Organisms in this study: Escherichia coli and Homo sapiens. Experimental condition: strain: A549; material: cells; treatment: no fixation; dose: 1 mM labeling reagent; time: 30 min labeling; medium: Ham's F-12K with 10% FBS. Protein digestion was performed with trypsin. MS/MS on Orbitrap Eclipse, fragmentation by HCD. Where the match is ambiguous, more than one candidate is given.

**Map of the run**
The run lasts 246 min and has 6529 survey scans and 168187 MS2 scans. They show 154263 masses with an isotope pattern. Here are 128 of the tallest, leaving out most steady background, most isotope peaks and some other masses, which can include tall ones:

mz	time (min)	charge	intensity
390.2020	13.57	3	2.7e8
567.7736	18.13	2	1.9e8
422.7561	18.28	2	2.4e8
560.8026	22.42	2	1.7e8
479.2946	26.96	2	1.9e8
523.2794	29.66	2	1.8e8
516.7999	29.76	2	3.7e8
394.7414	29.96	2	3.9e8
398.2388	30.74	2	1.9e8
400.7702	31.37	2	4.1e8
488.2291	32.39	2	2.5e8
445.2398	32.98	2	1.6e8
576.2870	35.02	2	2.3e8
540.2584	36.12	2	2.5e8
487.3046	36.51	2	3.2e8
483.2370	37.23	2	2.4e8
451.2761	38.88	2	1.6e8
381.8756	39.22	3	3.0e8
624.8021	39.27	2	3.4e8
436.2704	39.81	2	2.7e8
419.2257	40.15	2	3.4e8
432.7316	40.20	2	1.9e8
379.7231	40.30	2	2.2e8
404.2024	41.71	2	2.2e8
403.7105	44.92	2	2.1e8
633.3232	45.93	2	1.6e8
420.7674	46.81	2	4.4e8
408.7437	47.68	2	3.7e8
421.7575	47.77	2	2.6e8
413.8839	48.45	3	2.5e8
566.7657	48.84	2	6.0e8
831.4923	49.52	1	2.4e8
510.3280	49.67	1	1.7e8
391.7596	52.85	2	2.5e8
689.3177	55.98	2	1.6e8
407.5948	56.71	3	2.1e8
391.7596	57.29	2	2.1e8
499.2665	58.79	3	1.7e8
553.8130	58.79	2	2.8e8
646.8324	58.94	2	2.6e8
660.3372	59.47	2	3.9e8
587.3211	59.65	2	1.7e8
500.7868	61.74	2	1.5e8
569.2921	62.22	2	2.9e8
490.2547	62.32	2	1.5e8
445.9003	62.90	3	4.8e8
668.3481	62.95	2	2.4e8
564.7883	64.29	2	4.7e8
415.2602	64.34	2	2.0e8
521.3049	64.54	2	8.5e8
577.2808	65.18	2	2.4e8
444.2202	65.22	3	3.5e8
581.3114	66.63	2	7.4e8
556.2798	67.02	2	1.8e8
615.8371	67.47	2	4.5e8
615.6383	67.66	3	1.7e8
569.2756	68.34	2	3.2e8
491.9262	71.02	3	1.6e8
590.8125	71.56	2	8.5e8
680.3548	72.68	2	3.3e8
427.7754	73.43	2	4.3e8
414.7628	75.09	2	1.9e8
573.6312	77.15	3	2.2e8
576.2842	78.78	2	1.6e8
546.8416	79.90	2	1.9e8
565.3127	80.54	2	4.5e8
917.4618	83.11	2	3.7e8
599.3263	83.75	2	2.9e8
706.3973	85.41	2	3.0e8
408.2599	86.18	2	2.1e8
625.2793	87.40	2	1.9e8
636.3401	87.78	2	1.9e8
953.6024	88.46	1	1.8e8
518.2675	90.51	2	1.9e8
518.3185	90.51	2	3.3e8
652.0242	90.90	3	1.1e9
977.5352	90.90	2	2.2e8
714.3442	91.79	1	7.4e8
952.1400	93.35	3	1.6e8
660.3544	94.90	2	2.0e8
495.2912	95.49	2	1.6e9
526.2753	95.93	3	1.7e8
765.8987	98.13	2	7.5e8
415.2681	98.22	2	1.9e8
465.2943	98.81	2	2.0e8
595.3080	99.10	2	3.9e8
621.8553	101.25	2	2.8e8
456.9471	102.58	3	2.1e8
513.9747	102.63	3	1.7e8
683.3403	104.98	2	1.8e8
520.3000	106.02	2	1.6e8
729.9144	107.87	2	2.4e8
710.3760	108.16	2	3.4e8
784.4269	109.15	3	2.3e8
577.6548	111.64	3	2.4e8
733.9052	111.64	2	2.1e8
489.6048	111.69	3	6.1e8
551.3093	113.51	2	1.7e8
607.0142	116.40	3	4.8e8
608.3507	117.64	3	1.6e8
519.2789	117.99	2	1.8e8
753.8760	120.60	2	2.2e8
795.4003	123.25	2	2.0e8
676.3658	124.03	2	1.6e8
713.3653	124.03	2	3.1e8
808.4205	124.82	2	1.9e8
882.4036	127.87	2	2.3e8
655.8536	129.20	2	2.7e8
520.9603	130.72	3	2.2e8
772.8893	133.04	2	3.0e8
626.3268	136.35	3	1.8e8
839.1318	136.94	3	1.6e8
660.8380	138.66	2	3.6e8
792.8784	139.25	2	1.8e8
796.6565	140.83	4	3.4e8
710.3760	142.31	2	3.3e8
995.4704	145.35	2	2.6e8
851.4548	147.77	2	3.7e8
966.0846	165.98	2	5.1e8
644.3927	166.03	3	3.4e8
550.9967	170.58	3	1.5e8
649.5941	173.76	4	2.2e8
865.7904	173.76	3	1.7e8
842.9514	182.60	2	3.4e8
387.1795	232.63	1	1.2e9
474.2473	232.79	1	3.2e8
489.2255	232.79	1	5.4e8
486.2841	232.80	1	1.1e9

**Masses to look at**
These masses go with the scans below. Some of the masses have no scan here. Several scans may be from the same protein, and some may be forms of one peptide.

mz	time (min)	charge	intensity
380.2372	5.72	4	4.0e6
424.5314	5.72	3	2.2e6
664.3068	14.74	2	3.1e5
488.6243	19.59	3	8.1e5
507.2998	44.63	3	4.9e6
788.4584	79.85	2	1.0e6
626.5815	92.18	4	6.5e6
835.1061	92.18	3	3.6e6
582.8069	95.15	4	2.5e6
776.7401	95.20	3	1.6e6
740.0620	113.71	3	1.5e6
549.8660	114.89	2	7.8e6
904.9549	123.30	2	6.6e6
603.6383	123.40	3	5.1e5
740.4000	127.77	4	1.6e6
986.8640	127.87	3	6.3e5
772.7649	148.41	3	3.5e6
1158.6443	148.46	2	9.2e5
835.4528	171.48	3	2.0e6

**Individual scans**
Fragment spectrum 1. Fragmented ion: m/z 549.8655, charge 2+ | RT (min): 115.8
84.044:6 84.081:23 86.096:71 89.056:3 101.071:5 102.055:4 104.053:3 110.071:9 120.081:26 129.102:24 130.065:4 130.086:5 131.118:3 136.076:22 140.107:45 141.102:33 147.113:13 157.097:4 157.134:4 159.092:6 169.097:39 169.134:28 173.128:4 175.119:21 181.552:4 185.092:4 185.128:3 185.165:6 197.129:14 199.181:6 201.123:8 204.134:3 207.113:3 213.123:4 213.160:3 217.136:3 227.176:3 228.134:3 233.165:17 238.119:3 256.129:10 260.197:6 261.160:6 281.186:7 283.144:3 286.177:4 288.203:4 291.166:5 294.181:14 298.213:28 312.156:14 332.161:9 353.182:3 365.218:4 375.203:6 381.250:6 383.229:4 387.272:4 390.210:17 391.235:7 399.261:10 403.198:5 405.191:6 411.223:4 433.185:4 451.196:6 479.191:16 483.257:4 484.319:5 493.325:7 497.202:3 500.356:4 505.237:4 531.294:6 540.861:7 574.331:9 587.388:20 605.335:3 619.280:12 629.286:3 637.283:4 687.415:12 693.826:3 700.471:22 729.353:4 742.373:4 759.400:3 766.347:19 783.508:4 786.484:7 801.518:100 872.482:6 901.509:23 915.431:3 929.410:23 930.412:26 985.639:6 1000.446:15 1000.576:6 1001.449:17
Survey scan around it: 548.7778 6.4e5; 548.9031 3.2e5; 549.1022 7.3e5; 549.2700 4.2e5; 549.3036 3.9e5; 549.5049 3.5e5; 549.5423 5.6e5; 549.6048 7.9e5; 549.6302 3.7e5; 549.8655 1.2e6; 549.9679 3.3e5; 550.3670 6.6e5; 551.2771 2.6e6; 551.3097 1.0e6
Peak assignments: 175.119 -> y1 +R | 288.203 -> y2 +I | 387.272 -> y3 +V | 500.356 -> y4 +L | 587.388 -> y5 +S | 700.471 -> y6 +I | 801.518 -> y7 +T | 985.639 -> y8 +K[Propionyl] | 493.325 -> y8(2+) | 298.213 -> b2 +LK[Propionyl] | 399.261 -> b3 +T | 783.508 -> y7-H2O | 484.319 -> y8-H2O(2+) | 281.186 -> b2-NH3 | 381.250 -> b3-H2O | 540.861 -> parent-H2O(2+) | 86.096 -> imm(L/I)
Ranking:
* LK[Propionyl]TISLVIR, 90%

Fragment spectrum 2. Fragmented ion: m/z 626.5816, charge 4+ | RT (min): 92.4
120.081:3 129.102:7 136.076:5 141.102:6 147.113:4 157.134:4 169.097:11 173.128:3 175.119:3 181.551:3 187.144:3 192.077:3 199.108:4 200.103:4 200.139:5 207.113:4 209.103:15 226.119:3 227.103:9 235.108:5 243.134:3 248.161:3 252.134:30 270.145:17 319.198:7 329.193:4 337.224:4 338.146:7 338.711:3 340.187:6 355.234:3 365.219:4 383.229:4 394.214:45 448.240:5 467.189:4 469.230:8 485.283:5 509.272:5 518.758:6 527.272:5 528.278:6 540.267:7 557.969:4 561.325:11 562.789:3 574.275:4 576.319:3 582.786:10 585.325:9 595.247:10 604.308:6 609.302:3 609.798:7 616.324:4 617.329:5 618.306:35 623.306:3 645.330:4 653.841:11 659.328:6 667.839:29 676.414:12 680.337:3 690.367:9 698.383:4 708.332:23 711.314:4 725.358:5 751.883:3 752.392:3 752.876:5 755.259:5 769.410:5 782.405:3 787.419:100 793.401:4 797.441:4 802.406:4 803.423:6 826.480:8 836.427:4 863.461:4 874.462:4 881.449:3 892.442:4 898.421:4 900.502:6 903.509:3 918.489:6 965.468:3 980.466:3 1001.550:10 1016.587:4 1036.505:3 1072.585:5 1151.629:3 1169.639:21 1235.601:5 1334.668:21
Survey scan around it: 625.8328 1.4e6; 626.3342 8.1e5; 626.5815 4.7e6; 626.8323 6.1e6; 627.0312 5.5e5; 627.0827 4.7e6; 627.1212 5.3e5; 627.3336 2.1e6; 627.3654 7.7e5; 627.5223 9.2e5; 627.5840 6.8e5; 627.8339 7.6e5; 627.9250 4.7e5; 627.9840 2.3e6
Peak assignments: 147.113 -> y1 +K | 248.161 -> y2 +T | 319.198 -> y3 +A | 448.240 -> y4 +E | 561.325 -> y5 +L | 690.367 -> y6 +E | 787.419 -> y7 +P | 394.214 -> y7(2+) | 900.502 -> y8 +L | 1001.550 -> y9 +T | 1072.585 -> y10 +A | 1169.639 -> y11 +P | 585.325 -> y11(2+) | 209.103 -> b2 +AH | 338.146 -> b3 +E | 467.189 -> b4 +E | 595.247 -> b5 +Q | 708.332 -> b6 +L | 836.427 -> b7 +K | 965.468 -> b8 +E | 1036.505 -> b9 +A | 518.758 -> b9(2+) | 582.786 -> b10(2+) +Q | 1235.601 -> b11 +A | 618.306 -> b11(2+) | 1334.668 -> b12 +V | 667.839 -> b12(2+) | 751.883 -> b14(2+) +PA | 802.406 -> b15(2+) +T | 129.102 -> y1-H2O | 769.410 -> y7-H2O | 1151.629 -> y11-H2O | 576.319 -> y11-H2O(2+) | 574.275 -> b10-NH3(2+) | 609.302 -> b11-H2O(2+) | 609.798 -> b11-NH3(2+) | 659.328 -> b12-NH3(2+) | 793.401 -> b15-H2O(2+) | 680.337 -> a6 | 141.102 -> internal PA-CO | 169.097 -> internal PA | 199.108 -> internal PE-CO | 200.103 -> internal AQ | 227.103 -> internal PE | 243.134 -> internal EL | 252.134 -> internal PAT-H2O | 270.145 -> internal PAT | 340.187 -> internal LPE | 383.229 -> internal PATL | 469.230 -> internal PELE | 540.267 -> internal PELEA | 752.392 -> b14(2+) 13C
Ranking:
* AHEEQLKEAQAVPATLPELEATK, 99%

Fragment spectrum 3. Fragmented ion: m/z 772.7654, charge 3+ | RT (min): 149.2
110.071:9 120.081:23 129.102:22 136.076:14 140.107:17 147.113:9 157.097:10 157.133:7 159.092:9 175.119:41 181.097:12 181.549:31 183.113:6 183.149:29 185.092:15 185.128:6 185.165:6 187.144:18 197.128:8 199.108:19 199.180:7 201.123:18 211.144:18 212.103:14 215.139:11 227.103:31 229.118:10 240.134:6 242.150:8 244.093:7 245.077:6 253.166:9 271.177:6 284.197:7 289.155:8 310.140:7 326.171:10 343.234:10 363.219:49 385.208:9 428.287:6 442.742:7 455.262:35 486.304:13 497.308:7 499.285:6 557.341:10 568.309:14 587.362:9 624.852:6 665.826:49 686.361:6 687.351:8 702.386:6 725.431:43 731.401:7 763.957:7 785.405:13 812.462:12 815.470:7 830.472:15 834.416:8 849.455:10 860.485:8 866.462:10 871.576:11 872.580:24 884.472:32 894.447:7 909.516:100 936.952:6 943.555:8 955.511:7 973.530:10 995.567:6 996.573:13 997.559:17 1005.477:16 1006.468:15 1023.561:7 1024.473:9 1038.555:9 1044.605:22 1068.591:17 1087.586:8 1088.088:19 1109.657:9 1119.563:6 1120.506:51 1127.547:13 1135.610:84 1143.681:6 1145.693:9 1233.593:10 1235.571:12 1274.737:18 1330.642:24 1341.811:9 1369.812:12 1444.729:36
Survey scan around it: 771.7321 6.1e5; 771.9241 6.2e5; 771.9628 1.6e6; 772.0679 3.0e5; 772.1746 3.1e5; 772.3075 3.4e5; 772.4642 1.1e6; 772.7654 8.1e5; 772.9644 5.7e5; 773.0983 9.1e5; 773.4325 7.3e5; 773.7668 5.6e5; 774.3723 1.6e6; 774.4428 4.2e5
Peak assignments: 175.119 -> y1 +R | 486.304 -> y4 +PTL | 557.341 -> y5 +A | 725.431 -> y7 +PA | 363.219 -> y7(2+) | 812.462 -> y8 +S | 909.516 -> y9 +P | 455.262 -> y9(2+) | 1038.555 -> y10 +E | 1135.610 -> y11 +P | 568.309 -> y11(2+) | 624.852 -> y12(2+) +L | 201.123 -> b2 +LS | 785.405 -> b7 | 884.472 -> b8 +V | 442.742 -> b8(2+) | 997.559 -> b9 +L | 499.285 -> b9(2+) | 1068.591 -> b10 +A | 271.177 -> y2-NH3 | 183.113 -> b2-H2O | 866.462 -> b8-H2O | 955.511 -> b19-H2O(2+) | 240.134 -> internal PAA | 284.197 -> internal VLA | 385.208 -> internal AEK[Propionyl]
Ranking:
* LSAEAEK[Propionyl]VLALPEPSPAAPTLR, 85%

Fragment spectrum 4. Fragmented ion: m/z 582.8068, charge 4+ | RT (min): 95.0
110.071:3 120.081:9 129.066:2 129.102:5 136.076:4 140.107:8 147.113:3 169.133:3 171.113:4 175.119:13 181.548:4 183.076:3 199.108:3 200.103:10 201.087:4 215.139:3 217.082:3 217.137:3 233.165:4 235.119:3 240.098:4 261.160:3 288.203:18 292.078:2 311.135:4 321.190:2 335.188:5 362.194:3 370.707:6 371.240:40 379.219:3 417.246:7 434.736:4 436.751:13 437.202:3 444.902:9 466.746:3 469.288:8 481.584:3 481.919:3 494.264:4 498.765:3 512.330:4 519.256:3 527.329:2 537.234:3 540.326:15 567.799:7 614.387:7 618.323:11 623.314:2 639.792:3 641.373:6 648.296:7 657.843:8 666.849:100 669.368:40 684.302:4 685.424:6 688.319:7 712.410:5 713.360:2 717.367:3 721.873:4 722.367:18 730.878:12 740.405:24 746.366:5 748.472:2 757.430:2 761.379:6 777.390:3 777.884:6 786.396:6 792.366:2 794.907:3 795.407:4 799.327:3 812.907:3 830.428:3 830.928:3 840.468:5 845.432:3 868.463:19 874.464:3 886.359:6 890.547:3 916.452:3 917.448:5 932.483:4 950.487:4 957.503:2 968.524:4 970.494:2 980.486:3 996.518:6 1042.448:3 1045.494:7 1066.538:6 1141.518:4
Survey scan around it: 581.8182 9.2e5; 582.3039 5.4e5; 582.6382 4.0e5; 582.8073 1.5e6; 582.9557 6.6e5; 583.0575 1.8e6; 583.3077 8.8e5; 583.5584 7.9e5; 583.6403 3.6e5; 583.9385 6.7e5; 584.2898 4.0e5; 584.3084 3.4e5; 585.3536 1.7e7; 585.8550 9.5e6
Peak assignments: 175.119 -> y1 +R | 288.203 -> y2 +L | 417.246 -> y3 +E | 436.751 -> y7(2+) | 494.264 -> y8(2+) +D | 567.799 -> y9(2+) +F | 618.323 -> y10(2+) +T | 666.849 -> y11(2+) +P | 444.902 -> y11(3+) | 730.878 -> y12(2+) +Q | 794.907 -> y13(2+) +Q | 830.428 -> y14(2+) +A | 469.288 -> b4 | 540.326 -> b5 +A | 669.368 -> b6 +E | 335.188 -> b6(2+) | 740.405 -> b7 +A | 370.707 -> b7(2+) | 868.463 -> b8 +Q | 434.736 -> b8(2+) | 996.518 -> b9 +Q | 498.765 -> b9(2+) | 970.494 -> y8-NH3 | 657.843 -> y11-H2O(2+) | 721.873 -> y12-H2O(2+) | 722.367 -> y12-NH3(2+) | 786.396 -> y13-NH3(2+) | 362.194 -> b7-NH3(2+) | 512.330 -> a5 | 641.373 -> a6 | 712.410 -> a7 | 840.468 -> a8 | 968.524 -> a9 | 171.113 -> internal PT-CO | 183.076 -> internal AE-H2O | 199.108 -> internal PT | 200.103 -> internal AQ | 201.087 -> internal AE | 120.081 -> imm(F) | 795.407 -> y13(2+) 13C | 830.928 -> y14(2+) 13C
Ranking:
* LRAQAEAQQPTFDALRDELR, 99%

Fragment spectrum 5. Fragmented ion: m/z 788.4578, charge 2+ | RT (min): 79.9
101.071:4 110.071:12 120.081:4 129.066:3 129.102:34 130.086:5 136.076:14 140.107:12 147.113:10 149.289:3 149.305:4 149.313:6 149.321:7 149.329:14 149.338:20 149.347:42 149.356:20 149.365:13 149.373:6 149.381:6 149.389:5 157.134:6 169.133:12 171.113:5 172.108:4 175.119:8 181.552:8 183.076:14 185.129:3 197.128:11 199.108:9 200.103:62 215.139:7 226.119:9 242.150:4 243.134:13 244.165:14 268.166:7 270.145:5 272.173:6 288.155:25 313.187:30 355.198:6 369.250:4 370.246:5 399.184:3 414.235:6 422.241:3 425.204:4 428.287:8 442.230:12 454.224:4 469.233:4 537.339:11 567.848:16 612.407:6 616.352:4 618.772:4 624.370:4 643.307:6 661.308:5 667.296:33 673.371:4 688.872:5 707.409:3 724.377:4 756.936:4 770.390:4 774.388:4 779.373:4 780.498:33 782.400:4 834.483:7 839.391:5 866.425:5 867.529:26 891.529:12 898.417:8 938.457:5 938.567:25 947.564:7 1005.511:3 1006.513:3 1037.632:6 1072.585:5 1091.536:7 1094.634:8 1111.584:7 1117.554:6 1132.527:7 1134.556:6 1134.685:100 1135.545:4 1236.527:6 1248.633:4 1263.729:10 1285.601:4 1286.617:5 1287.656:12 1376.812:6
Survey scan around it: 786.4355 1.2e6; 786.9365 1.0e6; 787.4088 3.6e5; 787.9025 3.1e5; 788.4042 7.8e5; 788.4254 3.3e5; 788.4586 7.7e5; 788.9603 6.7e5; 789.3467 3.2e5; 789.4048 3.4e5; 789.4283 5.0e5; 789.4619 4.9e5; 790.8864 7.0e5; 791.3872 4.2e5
Peak assignments: 147.113 -> y1 +K | 244.165 -> y2 +P | 428.287 -> y3 +K[Propionyl] | 612.407 -> y4 +K[Propionyl] | 780.498 -> y6 +PA | 867.529 -> y7 +S | 938.567 -> y8 +A | 1037.632 -> y9 +V | 1134.685 -> y10 +P | 567.848 -> y10(2+) | 1263.729 -> y11 +E | 1376.812 -> y12 +L | 200.103 -> b2 +AQ | 313.187 -> b3 +L | 442.230 -> b4 +E | 129.102 -> y1-H2O | 130.086 -> y1-NH3 | 183.076 -> b2-NH3 | 425.204 -> b4-NH3 | 172.108 -> a2 | 414.235 -> a4 | 268.166 -> internal PVA | 355.198 -> internal PVAS | 537.339 -> internal PAK[Propionyl]K[Propionyl] | 101.071 -> imm(Q)
Ranking:
* AQLEPVASPAK[Propionyl]K[Propionyl]PK, 90%

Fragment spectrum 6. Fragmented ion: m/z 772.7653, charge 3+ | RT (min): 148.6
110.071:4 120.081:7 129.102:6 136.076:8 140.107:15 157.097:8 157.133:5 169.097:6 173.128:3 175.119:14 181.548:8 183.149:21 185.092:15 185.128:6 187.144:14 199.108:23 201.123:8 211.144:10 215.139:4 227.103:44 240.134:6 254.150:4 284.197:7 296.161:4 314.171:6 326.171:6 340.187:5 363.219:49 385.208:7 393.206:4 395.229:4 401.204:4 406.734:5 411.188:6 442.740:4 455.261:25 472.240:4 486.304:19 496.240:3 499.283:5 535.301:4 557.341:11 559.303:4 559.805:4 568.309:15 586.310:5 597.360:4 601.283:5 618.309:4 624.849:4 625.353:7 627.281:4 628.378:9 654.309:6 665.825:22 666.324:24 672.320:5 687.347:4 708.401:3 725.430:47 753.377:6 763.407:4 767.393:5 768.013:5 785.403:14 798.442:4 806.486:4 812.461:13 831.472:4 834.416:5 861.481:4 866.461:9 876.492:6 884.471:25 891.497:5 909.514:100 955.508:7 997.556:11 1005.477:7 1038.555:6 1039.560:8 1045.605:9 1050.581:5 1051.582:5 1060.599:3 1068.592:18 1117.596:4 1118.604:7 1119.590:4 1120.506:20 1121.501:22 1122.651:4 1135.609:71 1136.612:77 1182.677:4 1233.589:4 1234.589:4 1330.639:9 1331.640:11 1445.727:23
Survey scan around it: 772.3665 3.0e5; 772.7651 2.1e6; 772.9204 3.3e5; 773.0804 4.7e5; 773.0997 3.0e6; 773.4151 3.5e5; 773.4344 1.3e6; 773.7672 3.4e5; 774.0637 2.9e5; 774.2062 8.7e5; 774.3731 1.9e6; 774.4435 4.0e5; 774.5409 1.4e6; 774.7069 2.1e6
Same precursor as scan 3. Recurring here: that scan's y7(2+), y8, y9, y9(2+), y10, y11, y11(2+) and y12(2+).
Peak assignments: 175.119 -> y1 +R | 486.304 -> y4 +PTL | 557.341 -> y5 +A | 628.378 -> y6 +A | 725.430 -> y7 +P | 363.219 -> y7(2+) | 812.461 -> y8 +S | 406.734 -> y8(2+) | 909.514 -> y9 +P | 455.261 -> y9(2+) | 1038.555 -> y10 +E | 1135.609 -> y11 +P | 568.309 -> y11(2+) | 624.849 -> y12(2+) +L | 201.123 -> b2 +LS | 401.204 -> b4 +AE | 472.240 -> b5 +A | 601.283 -> b6 +E | 785.403 -> b7 +K[Propionyl] | 393.206 -> b7(2+) | 884.471 -> b8 +V | 442.740 -> b8(2+) | 997.556 -> b9 +L | 499.283 -> b9(2+) | 1068.592 -> b10 +A | 708.401 -> y7-NH3 | 891.497 -> y9-H2O | 1117.596 -> y11-H2O | 559.303 -> y11-H2O(2+) | 254.150 -> b3-H2O | 767.393 -> b7-H2O | 866.461 -> b8-H2O | 1050.581 -> b10-H2O | 955.508 -> b19-H2O(2+) | 173.128 -> a2 | 157.097 -> internal PS-CO | 157.133 -> internal LA-CO | 169.097 -> internal PA | 183.149 -> internal LP-CO | 185.092 -> internal PS | 185.128 -> internal LA | 187.144 -> internal TL-CO | 199.108 -> internal PT | 211.144 -> internal LP | 215.139 -> internal TL | 227.103 -> internal PE | 240.134 -> internal PAA | 284.197 -> internal K[Propionyl]V | 296.161 -> internal EK[Propionyl]-H2O | 314.171 -> internal EK[Propionyl] | 340.187 -> internal LPE | 385.208 -> internal AEK[Propionyl] | 411.188 -> internal PEPS | 559.805 -> y11-H2O(2+) 13C | 1039.560 -> y10 13C | 1051.582 -> b10-H2O 13C | 1136.612 -> y11 13C
Ranking:
* LSAEAEK[Propionyl]VLALPEPSPAAPTLR, 90%

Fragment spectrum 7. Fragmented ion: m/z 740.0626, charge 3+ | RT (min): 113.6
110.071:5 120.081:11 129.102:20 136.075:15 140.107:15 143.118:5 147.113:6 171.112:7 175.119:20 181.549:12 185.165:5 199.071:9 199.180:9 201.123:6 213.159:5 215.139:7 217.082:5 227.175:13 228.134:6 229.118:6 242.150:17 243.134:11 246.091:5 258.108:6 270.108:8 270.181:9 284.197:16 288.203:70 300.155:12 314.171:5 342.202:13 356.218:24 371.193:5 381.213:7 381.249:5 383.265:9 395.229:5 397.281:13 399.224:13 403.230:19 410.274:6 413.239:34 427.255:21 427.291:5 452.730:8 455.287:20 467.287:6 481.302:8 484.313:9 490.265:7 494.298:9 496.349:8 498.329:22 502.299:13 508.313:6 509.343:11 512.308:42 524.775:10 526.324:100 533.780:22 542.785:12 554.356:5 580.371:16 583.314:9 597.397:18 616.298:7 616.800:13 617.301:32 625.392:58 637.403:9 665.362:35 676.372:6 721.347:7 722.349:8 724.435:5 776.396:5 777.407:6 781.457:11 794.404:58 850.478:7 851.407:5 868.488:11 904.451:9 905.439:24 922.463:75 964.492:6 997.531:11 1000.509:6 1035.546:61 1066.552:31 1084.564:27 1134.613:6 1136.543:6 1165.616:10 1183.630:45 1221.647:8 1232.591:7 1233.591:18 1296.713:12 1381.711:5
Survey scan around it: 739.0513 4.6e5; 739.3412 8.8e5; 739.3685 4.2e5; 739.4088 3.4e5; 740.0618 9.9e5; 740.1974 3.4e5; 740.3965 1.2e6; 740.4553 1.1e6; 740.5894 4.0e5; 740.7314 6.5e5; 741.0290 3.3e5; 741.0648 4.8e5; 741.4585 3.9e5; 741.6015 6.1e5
Peak assignments: 175.119 -> y1 +R | 288.203 -> y2 +L | 403.230 -> y3 +D | 502.299 -> y4 +V | 665.362 -> y5 +Y | 794.404 -> y6 +E | 922.463 -> y7 +Q | 1035.546 -> y8 +I | 1134.613 -> y9 +V | 1221.647 -> y10 +S | 410.274 -> b3 +KPK[Propionyl] | 509.343 -> b4 +V | 637.403 -> b5 +Q | 724.435 -> b6 +S | 781.457 -> b7 +G | 868.488 -> b8 +S | 997.531 -> b9 +E | 1084.564 -> b10 +S | 542.785 -> b10(2+) | 1183.630 -> b11 +V | 1296.713 -> b12 +I | 777.407 -> b14(2+) +QE | 776.396 -> y6-H2O | 904.451 -> y7-H2O | 905.439 -> y7-NH3 | 452.730 -> y7-H2O(2+) | 850.478 -> b8-H2O | 490.265 -> b9-H2O(2+) | 1066.552 -> b10-H2O | 533.780 -> b10-H2O(2+) | 1165.616 -> b11-H2O | 583.314 -> b11-H2O(2+) | 185.165 -> internal VI-CO | 199.071 -> internal SE-H2O | 201.123 -> internal DL-CO | 213.159 -> internal VI | 217.082 -> internal SE | 228.134 -> internal VQ | 229.118 -> internal DL | 242.150 -> internal IQ | 258.108 -> internal QE | 284.197 -> internal K[Propionyl]V | 371.193 -> internal IQE | 381.249 -> internal PK[Propionyl]V | 136.075 -> imm(Y)
Ranking:
* KPK[Propionyl]VQSGSESVIQEYVDLR, 85%

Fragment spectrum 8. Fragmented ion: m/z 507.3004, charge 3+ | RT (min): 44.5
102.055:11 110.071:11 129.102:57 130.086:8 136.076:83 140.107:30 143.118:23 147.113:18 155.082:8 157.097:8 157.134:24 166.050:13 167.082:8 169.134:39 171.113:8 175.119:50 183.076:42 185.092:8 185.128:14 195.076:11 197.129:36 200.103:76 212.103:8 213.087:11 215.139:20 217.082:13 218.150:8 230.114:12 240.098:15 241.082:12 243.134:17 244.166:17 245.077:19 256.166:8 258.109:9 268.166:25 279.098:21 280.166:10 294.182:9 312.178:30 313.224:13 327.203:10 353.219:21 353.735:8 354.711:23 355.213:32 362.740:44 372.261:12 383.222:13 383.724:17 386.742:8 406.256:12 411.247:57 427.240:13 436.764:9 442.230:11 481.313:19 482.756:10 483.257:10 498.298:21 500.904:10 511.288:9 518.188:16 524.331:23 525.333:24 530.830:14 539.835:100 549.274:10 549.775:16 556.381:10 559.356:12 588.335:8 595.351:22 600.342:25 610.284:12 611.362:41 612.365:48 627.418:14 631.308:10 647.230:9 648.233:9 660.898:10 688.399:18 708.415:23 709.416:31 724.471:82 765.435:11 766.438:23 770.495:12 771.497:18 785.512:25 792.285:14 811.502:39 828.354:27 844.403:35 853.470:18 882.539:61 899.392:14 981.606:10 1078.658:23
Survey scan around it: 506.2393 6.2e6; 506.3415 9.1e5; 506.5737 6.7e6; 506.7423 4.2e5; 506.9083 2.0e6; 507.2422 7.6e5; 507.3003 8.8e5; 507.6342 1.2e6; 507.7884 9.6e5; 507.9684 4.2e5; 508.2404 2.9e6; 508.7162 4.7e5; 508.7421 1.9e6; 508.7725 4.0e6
Relative to scan 5, this peptide measures about 56.02 Da lighter. The peaks in common include scan 5's b2, b4, y1 and y2. Moved by the same mass: that scan's y3 to 372.261, y4 to 556.381, y6 to 724.471, y7 to 811.502, y8 to 882.539.
Peak assignments: 147.113 -> y1 +K | 244.166 -> y2 +P | 372.261 -> y3 +K | 556.381 -> y4 +K[Propionyl] | 627.418 -> y5 +A | 724.471 -> y6 +P | 362.740 -> y6(2+) | 811.502 -> y7 +S | 406.256 -> y7(2+) | 882.539 -> y8 +A | 981.606 -> y9 +V | 1078.658 -> y10 +P | 539.835 -> y10(2+) | 660.898 -> y12(2+) +LE | 200.103 -> b2 +AQ | 442.230 -> b4 +LE | 129.102 -> y1-H2O | 130.086 -> y1-NH3 | 530.830 -> y10-H2O(2+) | 595.351 -> y11-H2O(2+) | 183.076 -> b2-NH3 | 268.166 -> internal PVA | 353.219 -> internal PAK[Propionyl] | 481.313 -> internal PAK[Propionyl]K | 102.055 -> imm(E)
Ranking:
* AQLEPVASPAK[Propionyl]KPK, 85%

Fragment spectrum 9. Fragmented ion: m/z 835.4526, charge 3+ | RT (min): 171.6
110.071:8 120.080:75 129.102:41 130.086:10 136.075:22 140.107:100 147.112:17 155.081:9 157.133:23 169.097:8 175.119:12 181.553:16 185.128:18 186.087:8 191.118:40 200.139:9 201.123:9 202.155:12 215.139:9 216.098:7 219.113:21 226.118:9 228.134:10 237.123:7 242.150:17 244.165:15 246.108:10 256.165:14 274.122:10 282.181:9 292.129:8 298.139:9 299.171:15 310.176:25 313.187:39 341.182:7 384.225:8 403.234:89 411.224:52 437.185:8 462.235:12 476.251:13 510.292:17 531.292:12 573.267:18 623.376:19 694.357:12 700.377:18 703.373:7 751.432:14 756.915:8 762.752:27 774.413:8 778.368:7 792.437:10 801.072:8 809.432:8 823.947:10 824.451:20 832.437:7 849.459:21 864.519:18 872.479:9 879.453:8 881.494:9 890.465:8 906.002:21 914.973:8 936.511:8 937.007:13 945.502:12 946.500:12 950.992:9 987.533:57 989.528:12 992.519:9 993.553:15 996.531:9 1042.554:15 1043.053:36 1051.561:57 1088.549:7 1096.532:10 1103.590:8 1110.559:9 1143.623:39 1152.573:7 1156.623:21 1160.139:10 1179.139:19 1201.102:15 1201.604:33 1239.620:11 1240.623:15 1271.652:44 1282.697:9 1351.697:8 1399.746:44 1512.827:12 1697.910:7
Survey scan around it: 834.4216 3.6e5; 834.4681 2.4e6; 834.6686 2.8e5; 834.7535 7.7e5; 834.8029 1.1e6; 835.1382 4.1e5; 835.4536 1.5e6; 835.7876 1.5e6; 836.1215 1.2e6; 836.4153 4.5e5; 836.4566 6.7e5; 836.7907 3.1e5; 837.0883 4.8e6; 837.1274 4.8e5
Peak assignments: 147.112 -> y1 +K | 310.176 -> y2 +Y | 411.224 -> y3 +T | 510.292 -> y4 +V | 623.376 -> y5 +L | 751.432 -> y6 +Q | 864.519 -> y7 +L | 993.553 -> y8 +E | 1156.623 -> y9 +Y | 1271.652 -> y10 +D | 1399.746 -> y11 +K | 700.377 -> y11(2+) | 1512.827 -> y12 +I | 756.915 -> y12(2+) | 792.437 -> y13(2+) +A | 1697.910 -> y14 +N | 849.459 -> y14(2+) | 906.002 -> y15(2+) +I | 987.533 -> y16(2+) +Y | 1051.561 -> y17(2+) +Q | 1143.623 -> y18(2+) +K[Propionyl] | 762.752 -> y18(3+) | 1179.139 -> y19(2+) +A | 219.113 -> b2 +FA | 403.234 -> b3 +K[Propionyl] | 531.292 -> b4 +Q | 694.357 -> b5 +Y | 992.519 -> b8 +INA | 129.102 -> y1-H2O | 130.086 -> y1-NH3 | 1042.554 -> y17-H2O(2+) | 1043.053 -> y17-NH3(2+) | 989.528 -> b16-NH3(2+) | 191.118 -> a2 | 157.133 -> internal AI-CO | 185.128 -> internal AI | 186.087 -> internal NA | 200.139 -> internal IN-CO | 201.123 -> internal VT | 228.134 -> internal IN | 242.150 -> internal LQ | 256.165 -> internal AK[Propionyl] | 292.129 -> internal QY | 299.171 -> internal INA | 313.187 -> internal K[Propionyl]Q | 384.225 -> internal AK[Propionyl]Q | 462.235 -> internal YINA | 476.251 -> internal K[Propionyl]QY | 120.080 -> imm(F) | 136.075 -> imm(Y)
Ranking:
* FAK[Propionyl]QYINAIKDYELQLVTYK, 90%

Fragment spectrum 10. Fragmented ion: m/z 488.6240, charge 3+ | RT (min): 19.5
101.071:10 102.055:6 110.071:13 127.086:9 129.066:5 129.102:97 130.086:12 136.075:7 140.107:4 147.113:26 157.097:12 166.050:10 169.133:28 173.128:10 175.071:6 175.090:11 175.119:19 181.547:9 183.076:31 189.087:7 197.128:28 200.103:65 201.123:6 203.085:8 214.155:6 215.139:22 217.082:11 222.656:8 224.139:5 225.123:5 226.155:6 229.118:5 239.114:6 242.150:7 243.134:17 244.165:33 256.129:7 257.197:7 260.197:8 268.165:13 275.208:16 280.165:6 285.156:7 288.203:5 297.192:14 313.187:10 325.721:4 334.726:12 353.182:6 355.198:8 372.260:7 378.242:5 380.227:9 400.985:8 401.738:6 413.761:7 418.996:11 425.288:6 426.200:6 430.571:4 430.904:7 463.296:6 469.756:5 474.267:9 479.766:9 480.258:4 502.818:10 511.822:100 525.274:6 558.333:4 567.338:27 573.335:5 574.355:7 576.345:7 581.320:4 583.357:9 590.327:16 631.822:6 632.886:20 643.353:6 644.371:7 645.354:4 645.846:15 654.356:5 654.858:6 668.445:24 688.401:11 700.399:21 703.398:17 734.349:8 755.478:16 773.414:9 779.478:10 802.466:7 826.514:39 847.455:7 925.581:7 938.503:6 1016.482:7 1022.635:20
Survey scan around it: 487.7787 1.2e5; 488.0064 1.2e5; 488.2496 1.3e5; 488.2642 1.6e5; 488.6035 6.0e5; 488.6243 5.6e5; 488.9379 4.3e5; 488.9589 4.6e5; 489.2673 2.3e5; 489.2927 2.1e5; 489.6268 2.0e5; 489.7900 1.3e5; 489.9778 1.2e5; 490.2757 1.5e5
Compared with scan 8, the neutral mass is about 56.03 Da lighter. The peaks in common include scan 8's b2, y1, y2 and y3. Shifted by that mass, divided by the ion's charge: that scan's y6 to 668.445, y6(2+) to 334.726, y7 to 755.478, y7(2+) to 378.242, y8 to 826.514.
Peak assignments: 147.113 -> y1 +K | 244.165 -> y2 +P | 372.260 -> y3 +K | 668.445 -> y6 +PAK | 334.726 -> y6(2+) | 755.478 -> y7 +S | 378.242 -> y7(2+) | 826.514 -> y8 +A | 413.761 -> y8(2+) | 925.581 -> y9 +V | 463.296 -> y9(2+) | 1022.635 -> y10 +P | 511.822 -> y10(2+) | 576.345 -> y11(2+) +E | 632.886 -> y12(2+) +L | 200.103 -> b2 +AQ | 313.187 -> b3 +L | 129.102 -> y1-H2O | 130.086 -> y1-NH3 | 226.155 -> y2-H2O | 502.818 -> y10-H2O(2+) | 567.338 -> y11-H2O(2+) | 688.401 -> y13-NH3(2+) | 183.076 -> b2-NH3 | 256.129 -> internal ASP | 268.165 -> internal PVA | 297.192 -> internal PAK | 355.198 -> internal PVAS | 425.288 -> internal PAKK | 101.071 -> imm(Q) | 102.055 -> imm(E)
Ranking:
* AQLEPVASPAKKPK, 99%

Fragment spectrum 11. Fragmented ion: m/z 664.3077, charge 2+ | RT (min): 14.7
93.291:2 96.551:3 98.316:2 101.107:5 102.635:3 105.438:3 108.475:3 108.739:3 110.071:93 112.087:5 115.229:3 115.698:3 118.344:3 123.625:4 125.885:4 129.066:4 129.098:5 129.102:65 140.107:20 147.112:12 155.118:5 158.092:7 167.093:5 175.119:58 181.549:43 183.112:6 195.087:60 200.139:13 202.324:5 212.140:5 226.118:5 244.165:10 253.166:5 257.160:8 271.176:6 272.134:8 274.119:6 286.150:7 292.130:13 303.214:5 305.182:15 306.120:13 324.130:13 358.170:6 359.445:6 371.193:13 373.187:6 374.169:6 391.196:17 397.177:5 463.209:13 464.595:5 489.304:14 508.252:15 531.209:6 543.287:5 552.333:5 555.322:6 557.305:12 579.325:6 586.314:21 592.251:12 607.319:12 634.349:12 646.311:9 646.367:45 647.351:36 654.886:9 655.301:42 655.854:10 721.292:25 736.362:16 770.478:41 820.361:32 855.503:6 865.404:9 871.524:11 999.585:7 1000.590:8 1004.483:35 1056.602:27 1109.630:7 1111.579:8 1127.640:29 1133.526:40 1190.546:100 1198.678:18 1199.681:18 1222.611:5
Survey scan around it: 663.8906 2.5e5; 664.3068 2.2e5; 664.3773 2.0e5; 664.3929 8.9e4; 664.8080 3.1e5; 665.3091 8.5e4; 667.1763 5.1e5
Peak assignments: 175.119 -> y1 +R | 463.209 -> y3 +C[Carbamidomethyl]Q | 592.251 -> y4 +E | 721.292 -> y5 +E | 820.361 -> y6 +V | 1004.483 -> y7 +K[Propionyl] | 1133.526 -> y8 +E | 1190.546 -> y9 +G | 195.087 -> b2 +HG | 324.130 -> b3 +E | 508.252 -> b4 +K[Propionyl] | 607.319 -> b5 +V | 736.362 -> b6 +E | 865.404 -> b7 +E | 158.092 -> y1-NH3 | 286.150 -> y2-NH3 | 306.120 -> b3-H2O | 167.093 -> a2 | 579.325 -> a5 | 655.301 -> parent-H2O(2+) | 371.193 -> internal GEK[Propionyl] | 110.071 -> imm(H) | 112.087 -> imm(R-NH3)
Ranking:
* HGEK[Propionyl]VEEC[Carbamidomethyl]QR, 90%

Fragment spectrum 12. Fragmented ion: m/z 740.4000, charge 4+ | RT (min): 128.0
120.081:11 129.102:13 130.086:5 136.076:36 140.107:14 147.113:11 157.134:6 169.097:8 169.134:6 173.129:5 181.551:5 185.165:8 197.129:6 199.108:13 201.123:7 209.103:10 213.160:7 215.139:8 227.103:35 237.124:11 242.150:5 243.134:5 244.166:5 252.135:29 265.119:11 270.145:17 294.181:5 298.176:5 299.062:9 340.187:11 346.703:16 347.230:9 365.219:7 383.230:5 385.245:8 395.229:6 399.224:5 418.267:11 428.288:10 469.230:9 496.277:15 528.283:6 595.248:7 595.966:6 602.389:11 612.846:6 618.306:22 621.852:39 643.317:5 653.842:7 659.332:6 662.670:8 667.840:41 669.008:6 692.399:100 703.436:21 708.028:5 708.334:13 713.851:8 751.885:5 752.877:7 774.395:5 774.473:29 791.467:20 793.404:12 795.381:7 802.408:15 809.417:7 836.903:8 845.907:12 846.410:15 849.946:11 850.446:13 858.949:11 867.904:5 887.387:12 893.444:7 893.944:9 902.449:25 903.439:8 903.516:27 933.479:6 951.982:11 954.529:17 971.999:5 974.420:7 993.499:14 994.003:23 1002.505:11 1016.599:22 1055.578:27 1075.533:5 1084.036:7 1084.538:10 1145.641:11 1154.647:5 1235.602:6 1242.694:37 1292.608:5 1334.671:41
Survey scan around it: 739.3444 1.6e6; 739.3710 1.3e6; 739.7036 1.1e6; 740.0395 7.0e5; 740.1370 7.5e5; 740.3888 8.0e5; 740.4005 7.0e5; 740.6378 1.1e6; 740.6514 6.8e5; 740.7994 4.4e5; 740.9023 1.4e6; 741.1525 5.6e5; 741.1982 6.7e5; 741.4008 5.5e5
Against scan 2, this peptide measures about 455.27 Da heavier. Recurring here: that scan's b6, b11, b11(2+), b12, b12(2+), b14(2+), b15(2+) and y1. Shifted by that mass: that scan's y2 to 703.436 (y6 here), y3 to 774.473 (y7 here), y4 to 903.516 (y8 here), y5 to 1016.599 (y9 here), y6 to 1145.641 (y10 here).
Peak assignments: 147.113 -> y1 +K | 347.230 -> y3 +SL | 418.267 -> y4 +A | 602.389 -> y5 +K[Propionyl] | 703.436 -> y6 +T | 774.473 -> y7 +A | 903.516 -> y8 +E | 1016.599 -> y9 +L | 1145.641 -> y10 +E | 1242.694 -> y11 +P | 621.852 -> y11(2+) | 209.103 -> b2 +AH | 595.248 -> b5 +EEQ | 708.334 -> b6 +L | 1235.602 -> b11 | 618.306 -> b11(2+) | 1334.671 -> b12 +V | 667.840 -> b12(2+) | 751.885 -> b14(2+) +PA | 802.408 -> b15(2+) +T | 858.949 -> b16(2+) +L | 971.999 -> b18(2+) +PE | 129.102 -> y1-H2O | 130.086 -> y1-NH3 | 201.123 -> y4-NH3(2+) | 612.846 -> y11-H2O(2+) | 659.332 -> b12-NH3(2+) | 793.404 -> b15-H2O(2+) | 849.946 -> b16-H2O(2+) | 252.135 -> internal PAT-H2O | 270.145 -> internal PAT | 340.187 -> internal LPE | 383.230 -> internal PATL | 469.230 -> internal PELE | 850.446 -> b16-H2O(2+) 13C
Ranking:
* AHEEQLKEAQAVPATLPELEATK[Propionyl]ASLK, 90%

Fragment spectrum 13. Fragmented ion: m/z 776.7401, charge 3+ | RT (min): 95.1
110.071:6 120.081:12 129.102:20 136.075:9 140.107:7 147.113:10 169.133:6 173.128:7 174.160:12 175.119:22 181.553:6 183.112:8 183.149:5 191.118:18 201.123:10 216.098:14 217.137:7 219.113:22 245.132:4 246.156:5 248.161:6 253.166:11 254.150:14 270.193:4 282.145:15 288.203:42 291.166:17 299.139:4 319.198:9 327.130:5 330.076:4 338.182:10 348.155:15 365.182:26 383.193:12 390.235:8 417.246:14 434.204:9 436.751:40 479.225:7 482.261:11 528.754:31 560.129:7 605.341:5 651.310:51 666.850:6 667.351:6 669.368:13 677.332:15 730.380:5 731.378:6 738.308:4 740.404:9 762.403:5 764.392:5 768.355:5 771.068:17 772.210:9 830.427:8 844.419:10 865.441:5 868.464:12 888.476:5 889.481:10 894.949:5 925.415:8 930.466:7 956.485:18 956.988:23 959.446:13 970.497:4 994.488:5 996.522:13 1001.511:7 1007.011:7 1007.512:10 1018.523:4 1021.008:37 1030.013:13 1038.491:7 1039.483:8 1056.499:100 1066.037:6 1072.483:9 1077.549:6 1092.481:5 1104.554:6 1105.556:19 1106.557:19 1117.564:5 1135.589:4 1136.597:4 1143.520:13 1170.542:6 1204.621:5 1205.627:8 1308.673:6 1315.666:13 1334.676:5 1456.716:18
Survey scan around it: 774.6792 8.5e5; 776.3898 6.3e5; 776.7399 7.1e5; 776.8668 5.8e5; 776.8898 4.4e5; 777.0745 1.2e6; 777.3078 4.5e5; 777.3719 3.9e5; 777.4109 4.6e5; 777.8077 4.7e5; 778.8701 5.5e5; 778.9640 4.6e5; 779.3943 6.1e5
The same neutral mass as scan 4, in a different charge state and at about the same time. Shared peaks include that scan's b8, b9, y1, y2, y3, y7(2+), y11(2+) and y14(2+).
Peak assignments: 175.119 -> y1 +R | 288.203 -> y2 +L | 417.246 -> y3 +E | 436.751 -> y7(2+) | 666.850 -> y11(2+) | 830.427 -> y14(2+) +AQQ | 894.949 -> y15(2+) +E | 930.466 -> y16(2+) +A | 994.488 -> y17(2+) +Q | 1030.013 -> y18(2+) +A | 270.193 -> b2 +LR | 669.368 -> b6 | 740.404 -> b7 +A | 868.464 -> b8 +Q | 996.522 -> b9 +Q | 1456.716 -> b13 | 956.485 -> b17(2+) | 1021.008 -> b18(2+) +E | 1077.549 -> b19(2+) +L | 970.497 -> y8-NH3 | 1117.564 -> y9-NH3 | 1315.666 -> y11-NH3 | 253.166 -> b2-NH3 | 771.068 -> parent-NH3(3+) | 120.081 -> imm(F) | 667.351 -> y11(2+) 13C | 956.988 -> b17(2+) 13C
Ranking:
* LRAQAEAQQPTFDALRDELR, 99%

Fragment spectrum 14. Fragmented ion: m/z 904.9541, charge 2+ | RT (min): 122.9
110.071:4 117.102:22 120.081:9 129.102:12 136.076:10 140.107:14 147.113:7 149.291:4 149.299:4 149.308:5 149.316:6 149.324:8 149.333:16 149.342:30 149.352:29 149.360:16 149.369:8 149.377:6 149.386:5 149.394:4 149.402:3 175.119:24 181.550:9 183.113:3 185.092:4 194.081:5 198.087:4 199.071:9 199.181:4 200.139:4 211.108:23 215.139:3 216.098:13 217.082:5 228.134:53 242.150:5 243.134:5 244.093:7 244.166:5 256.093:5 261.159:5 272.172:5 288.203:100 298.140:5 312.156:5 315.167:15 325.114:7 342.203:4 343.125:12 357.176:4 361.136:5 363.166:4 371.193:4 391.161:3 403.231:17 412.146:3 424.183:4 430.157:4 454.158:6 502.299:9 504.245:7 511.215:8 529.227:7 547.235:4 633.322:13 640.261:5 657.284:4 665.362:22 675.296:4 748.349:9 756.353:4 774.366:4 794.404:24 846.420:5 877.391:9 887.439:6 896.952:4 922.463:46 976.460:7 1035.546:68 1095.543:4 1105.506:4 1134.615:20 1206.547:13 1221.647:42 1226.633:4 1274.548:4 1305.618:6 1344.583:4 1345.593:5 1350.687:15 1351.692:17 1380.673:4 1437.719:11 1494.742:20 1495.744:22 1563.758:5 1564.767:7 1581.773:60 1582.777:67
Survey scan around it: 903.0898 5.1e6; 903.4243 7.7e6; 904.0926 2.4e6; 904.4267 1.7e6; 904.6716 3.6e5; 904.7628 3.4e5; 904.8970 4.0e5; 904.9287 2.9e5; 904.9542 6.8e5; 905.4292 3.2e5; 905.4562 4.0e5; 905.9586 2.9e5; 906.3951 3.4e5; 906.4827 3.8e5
Relative to scan 7, the neutral mass is about 409.27 Da lighter. Recurring here: scan 7's y3, y4, y5, y6, y7, y8, y9 and y10. Shifted by that mass: that scan's b5 to 228.134 (b2 here), b6 to 315.167 (b3 here), b10 to 675.296 (b7 here), b11 to 774.366 (b8 here), b12 to 887.439 (b9 here).
Peak assignments: 175.119 -> y1 +R | 288.203 -> y2 +L | 403.231 -> y3 +D | 502.299 -> y4 +V | 665.362 -> y5 +Y | 794.404 -> y6 +E | 922.463 -> y7 +Q | 1035.546 -> y8 +I | 1134.615 -> y9 +V | 1221.647 -> y10 +S | 1350.687 -> y11 +E | 1437.719 -> y12 +S | 1494.742 -> y13 +G | 1581.773 -> y14 +S | 228.134 -> b2 +VQ | 315.167 -> b3 +S | 675.296 -> b7 | 774.366 -> b8 +V | 887.439 -> b9 +I | 1563.758 -> y14-H2O | 846.420 -> y15-H2O(2+) | 211.108 -> b2-NH3 | 298.140 -> b3-NH3 | 657.284 -> b7-H2O | 756.353 -> b8-H2O | 200.139 -> a2 | 198.087 -> internal QS-H2O | 199.071 -> internal SE-H2O | 216.098 -> internal QS | 217.082 -> internal SE | 242.150 -> internal IQ | 361.136 -> internal SGSE | 371.193 -> internal IQE | 136.076 -> imm(Y) | 1351.692 -> y11 13C | 1495.744 -> y13 13C | 1564.767 -> y14-H2O 13C | 1582.777 -> y14 13C
Ranking:
* VQSGSESVIQEYVDLR, 99%

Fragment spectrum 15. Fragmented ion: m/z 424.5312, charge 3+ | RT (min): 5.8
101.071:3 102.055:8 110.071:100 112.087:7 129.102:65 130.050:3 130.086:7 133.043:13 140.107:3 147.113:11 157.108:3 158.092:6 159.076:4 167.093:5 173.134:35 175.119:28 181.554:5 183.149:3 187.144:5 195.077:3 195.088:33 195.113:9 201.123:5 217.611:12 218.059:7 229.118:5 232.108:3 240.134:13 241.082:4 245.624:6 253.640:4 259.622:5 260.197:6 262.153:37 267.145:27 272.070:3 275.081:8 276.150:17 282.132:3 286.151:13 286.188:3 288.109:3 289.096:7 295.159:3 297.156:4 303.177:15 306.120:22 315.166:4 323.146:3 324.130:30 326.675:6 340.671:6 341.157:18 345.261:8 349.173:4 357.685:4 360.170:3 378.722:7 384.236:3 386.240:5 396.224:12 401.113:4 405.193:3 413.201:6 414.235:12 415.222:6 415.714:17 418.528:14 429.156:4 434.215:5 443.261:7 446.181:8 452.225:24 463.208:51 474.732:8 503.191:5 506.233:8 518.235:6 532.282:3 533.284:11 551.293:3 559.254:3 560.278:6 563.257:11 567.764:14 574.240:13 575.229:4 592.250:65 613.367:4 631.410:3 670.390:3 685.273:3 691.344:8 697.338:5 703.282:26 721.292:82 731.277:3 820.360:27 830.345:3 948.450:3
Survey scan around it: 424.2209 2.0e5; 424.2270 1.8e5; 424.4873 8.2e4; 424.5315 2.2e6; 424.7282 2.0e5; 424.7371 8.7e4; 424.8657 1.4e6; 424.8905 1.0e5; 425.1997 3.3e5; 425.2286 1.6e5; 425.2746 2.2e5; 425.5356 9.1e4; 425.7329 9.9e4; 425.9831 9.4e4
Relative to scan 11, the neutral mass is about 56.03 Da lighter. The peaks in common include scan 11's b2, b3, y1, y3, y4, y5 and y6. Shifted by that mass: scan 11's b4 to 452.225, b5 to 551.293, y7 to 948.450.
Peak assignments: 175.119 -> y1 +R | 303.177 -> y2 +Q | 463.208 -> y3 +C[Carbamidomethyl] | 232.108 -> y3(2+) | 592.250 -> y4 +E | 721.292 -> y5 +E | 820.360 -> y6 +V | 948.450 -> y7 +K | 474.732 -> y7(2+) | 567.764 -> y9(2+) +GE | 195.088 -> b2 +HG | 324.130 -> b3 +E | 452.225 -> b4 +K | 551.293 -> b5 +V | 276.150 -> b5(2+) | 340.671 -> b6(2+) +E | 405.193 -> b7(2+) +E | 157.108 -> y1-H2O | 158.092 -> y1-NH3 | 286.151 -> y2-NH3 | 446.181 -> y3-NH3 | 574.240 -> y4-H2O | 575.229 -> y4-NH3 | 703.282 -> y5-H2O | 559.254 -> y9-NH3(2+) | 306.120 -> b3-H2O | 434.215 -> b4-H2O | 217.611 -> b4-H2O(2+) | 533.284 -> b5-H2O | 267.145 -> b5-H2O(2+) | 167.093 -> a2 | 418.528 -> parent-H2O(3+) | 201.123 -> internal VE-CO | 229.118 -> internal VE | 289.096 -> internal C[Carbamidomethyl]Q | 297.156 -> internal GEK-H2O | 315.166 -> internal GEK | 414.235 -> internal GEKV | 101.071 -> imm(Q) | 102.055 -> imm(E) | 110.071 -> imm(H) | 112.087 -> imm(R-NH3) | 133.043 -> imm(C(cam))
Ranking:
* HGEKVEEC[Carbamidomethyl]QR, 99%

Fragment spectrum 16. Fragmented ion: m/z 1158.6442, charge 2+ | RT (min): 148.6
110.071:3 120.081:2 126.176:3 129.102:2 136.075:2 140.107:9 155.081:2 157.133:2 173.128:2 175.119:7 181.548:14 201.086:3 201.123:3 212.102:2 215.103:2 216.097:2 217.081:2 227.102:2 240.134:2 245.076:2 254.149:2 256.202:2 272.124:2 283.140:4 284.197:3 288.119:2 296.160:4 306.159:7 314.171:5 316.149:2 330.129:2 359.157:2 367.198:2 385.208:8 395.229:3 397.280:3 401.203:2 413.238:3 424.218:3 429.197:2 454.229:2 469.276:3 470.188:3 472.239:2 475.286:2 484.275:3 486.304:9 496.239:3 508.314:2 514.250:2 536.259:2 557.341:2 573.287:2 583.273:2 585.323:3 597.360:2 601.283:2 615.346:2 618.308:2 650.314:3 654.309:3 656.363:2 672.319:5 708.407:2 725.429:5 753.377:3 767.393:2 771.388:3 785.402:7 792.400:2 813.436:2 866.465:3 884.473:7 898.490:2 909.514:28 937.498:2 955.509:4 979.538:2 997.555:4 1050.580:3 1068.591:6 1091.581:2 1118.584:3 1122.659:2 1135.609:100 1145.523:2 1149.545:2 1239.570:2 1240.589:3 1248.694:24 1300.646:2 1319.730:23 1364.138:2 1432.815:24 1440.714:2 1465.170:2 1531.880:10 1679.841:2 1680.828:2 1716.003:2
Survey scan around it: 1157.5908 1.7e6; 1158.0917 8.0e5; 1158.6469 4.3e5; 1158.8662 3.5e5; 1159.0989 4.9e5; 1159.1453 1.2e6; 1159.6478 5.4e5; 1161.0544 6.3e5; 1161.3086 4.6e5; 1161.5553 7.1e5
The same neutral mass as scan 6, in a different charge state and at about the same time. Shared peaks include scan 6's b9, b10, y1, y4, y5, y7, y9 and y11.
Peak assignments: 175.119 -> y1 +R | 486.304 -> y4 +PTL | 557.341 -> y5 +A | 725.429 -> y7 +PA | 909.514 -> y9 +PS | 1135.609 -> y11 +PE | 1248.694 -> y12 +L | 1319.730 -> y13 +A | 1432.815 -> y14 +L | 1531.880 -> y15 +V | 1716.003 -> y16 +K[Propionyl] | 201.123 -> b2 +LS | 401.203 -> b4 +AE | 472.239 -> b5 +A | 601.283 -> b6 +E | 785.402 -> b7 +K[Propionyl] | 884.473 -> b8 +V | 997.555 -> b9 +L | 1068.591 -> b10 +A | 469.276 -> y4-NH3 | 708.407 -> y7-NH3 | 1118.584 -> y11-NH3 | 254.149 -> b3-H2O | 454.229 -> b5-H2O | 583.273 -> b6-H2O | 767.393 -> b7-H2O | 866.465 -> b8-H2O | 979.538 -> b9-H2O | 1050.580 -> b10-H2O | 955.509 -> b19-H2O(2+) | 173.128 -> a2 | 573.287 -> a6 | 201.086 -> internal AE | 227.102 -> internal PE | 240.134 -> internal PAA | 256.202 -> internal K[Propionyl]V-CO | 272.124 -> internal AEA | 284.197 -> internal K[Propionyl]V | 288.119 -> internal SAE | 296.160 -> internal EK[Propionyl]-H2O | 314.171 -> internal EK[Propionyl] | 330.129 -> internal EAE | 359.157 -> internal SAEA | 367.198 -> internal AEK[Propionyl]-H2O | 385.208 -> internal AEK[Propionyl] | 395.229 -> internal EK[Propionyl]V-H2O | 397.280 -> internal K[Propionyl]VL | 413.238 -> internal EK[Propionyl]V | 424.218 -> internal PSPAA | 484.275 -> internal AEK[Propionyl]V | 514.250 -> internal EAEK[Propionyl]
Ranking:
* LSAEAEK[Propionyl]VLALPEPSPAAPTLR, 90%

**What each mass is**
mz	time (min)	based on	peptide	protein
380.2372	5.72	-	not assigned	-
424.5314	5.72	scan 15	HGEKVEEC[Carbamidomethyl]QR	PLEC
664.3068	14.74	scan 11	HGEK[Propionyl]VEEC[Carbamidomethyl]QR	PLEC
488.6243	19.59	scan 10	AQLEPVASPAKKPK	PLEC
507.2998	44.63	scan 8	AQLEPVASPAK[Propionyl]KPK	PLEC
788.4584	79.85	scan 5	AQLEPVASPAK[Propionyl]K[Propionyl]PK	PLEC
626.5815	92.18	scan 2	AHEEQLKEAQAVPATLPELEATK	PLEC
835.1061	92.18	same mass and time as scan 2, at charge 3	AHEEQLKEAQAVPATLPELEATK	PLEC
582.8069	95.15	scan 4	LRAQAEAQQPTFDALRDELR	PLEC
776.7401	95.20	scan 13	LRAQAEAQQPTFDALRDELR	PLEC
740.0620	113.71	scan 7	KPK[Propionyl]VQSGSESVIQEYVDLR	PLEC
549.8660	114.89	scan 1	LK[Propionyl]TISLVIR	PLEC
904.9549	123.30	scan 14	VQSGSESVIQEYVDLR	PLEC
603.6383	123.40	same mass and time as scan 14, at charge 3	VQSGSESVIQEYVDLR	PLEC
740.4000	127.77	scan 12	AHEEQLKEAQAVPATLPELEATK[Propionyl]ASLK	PLEC
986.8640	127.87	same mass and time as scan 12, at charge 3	AHEEQLKEAQAVPATLPELEATK[Propionyl]ASLK	PLEC
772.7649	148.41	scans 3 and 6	LSAEAEK[Propionyl]VLALPEPSPAAPTLR	PLEC
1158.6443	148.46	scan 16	LSAEAEK[Propionyl]VLALPEPSPAAPTLR	PLEC
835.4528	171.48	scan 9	FAK[Propionyl]QYINAIKDYELQLVTYK	PLEC

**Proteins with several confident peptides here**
- Scans 1, 2, 3, 4, 5, 6, 7, 8, 9, 10, 11, 12, 13, 14, 15 and 16: 10 peptides of Plectin (PLEC, Q15149). These scans cover residues 1180-1201, 1225-1233, 1244-1270, 1272-1291 and 1398-1457 of its 4684 residues.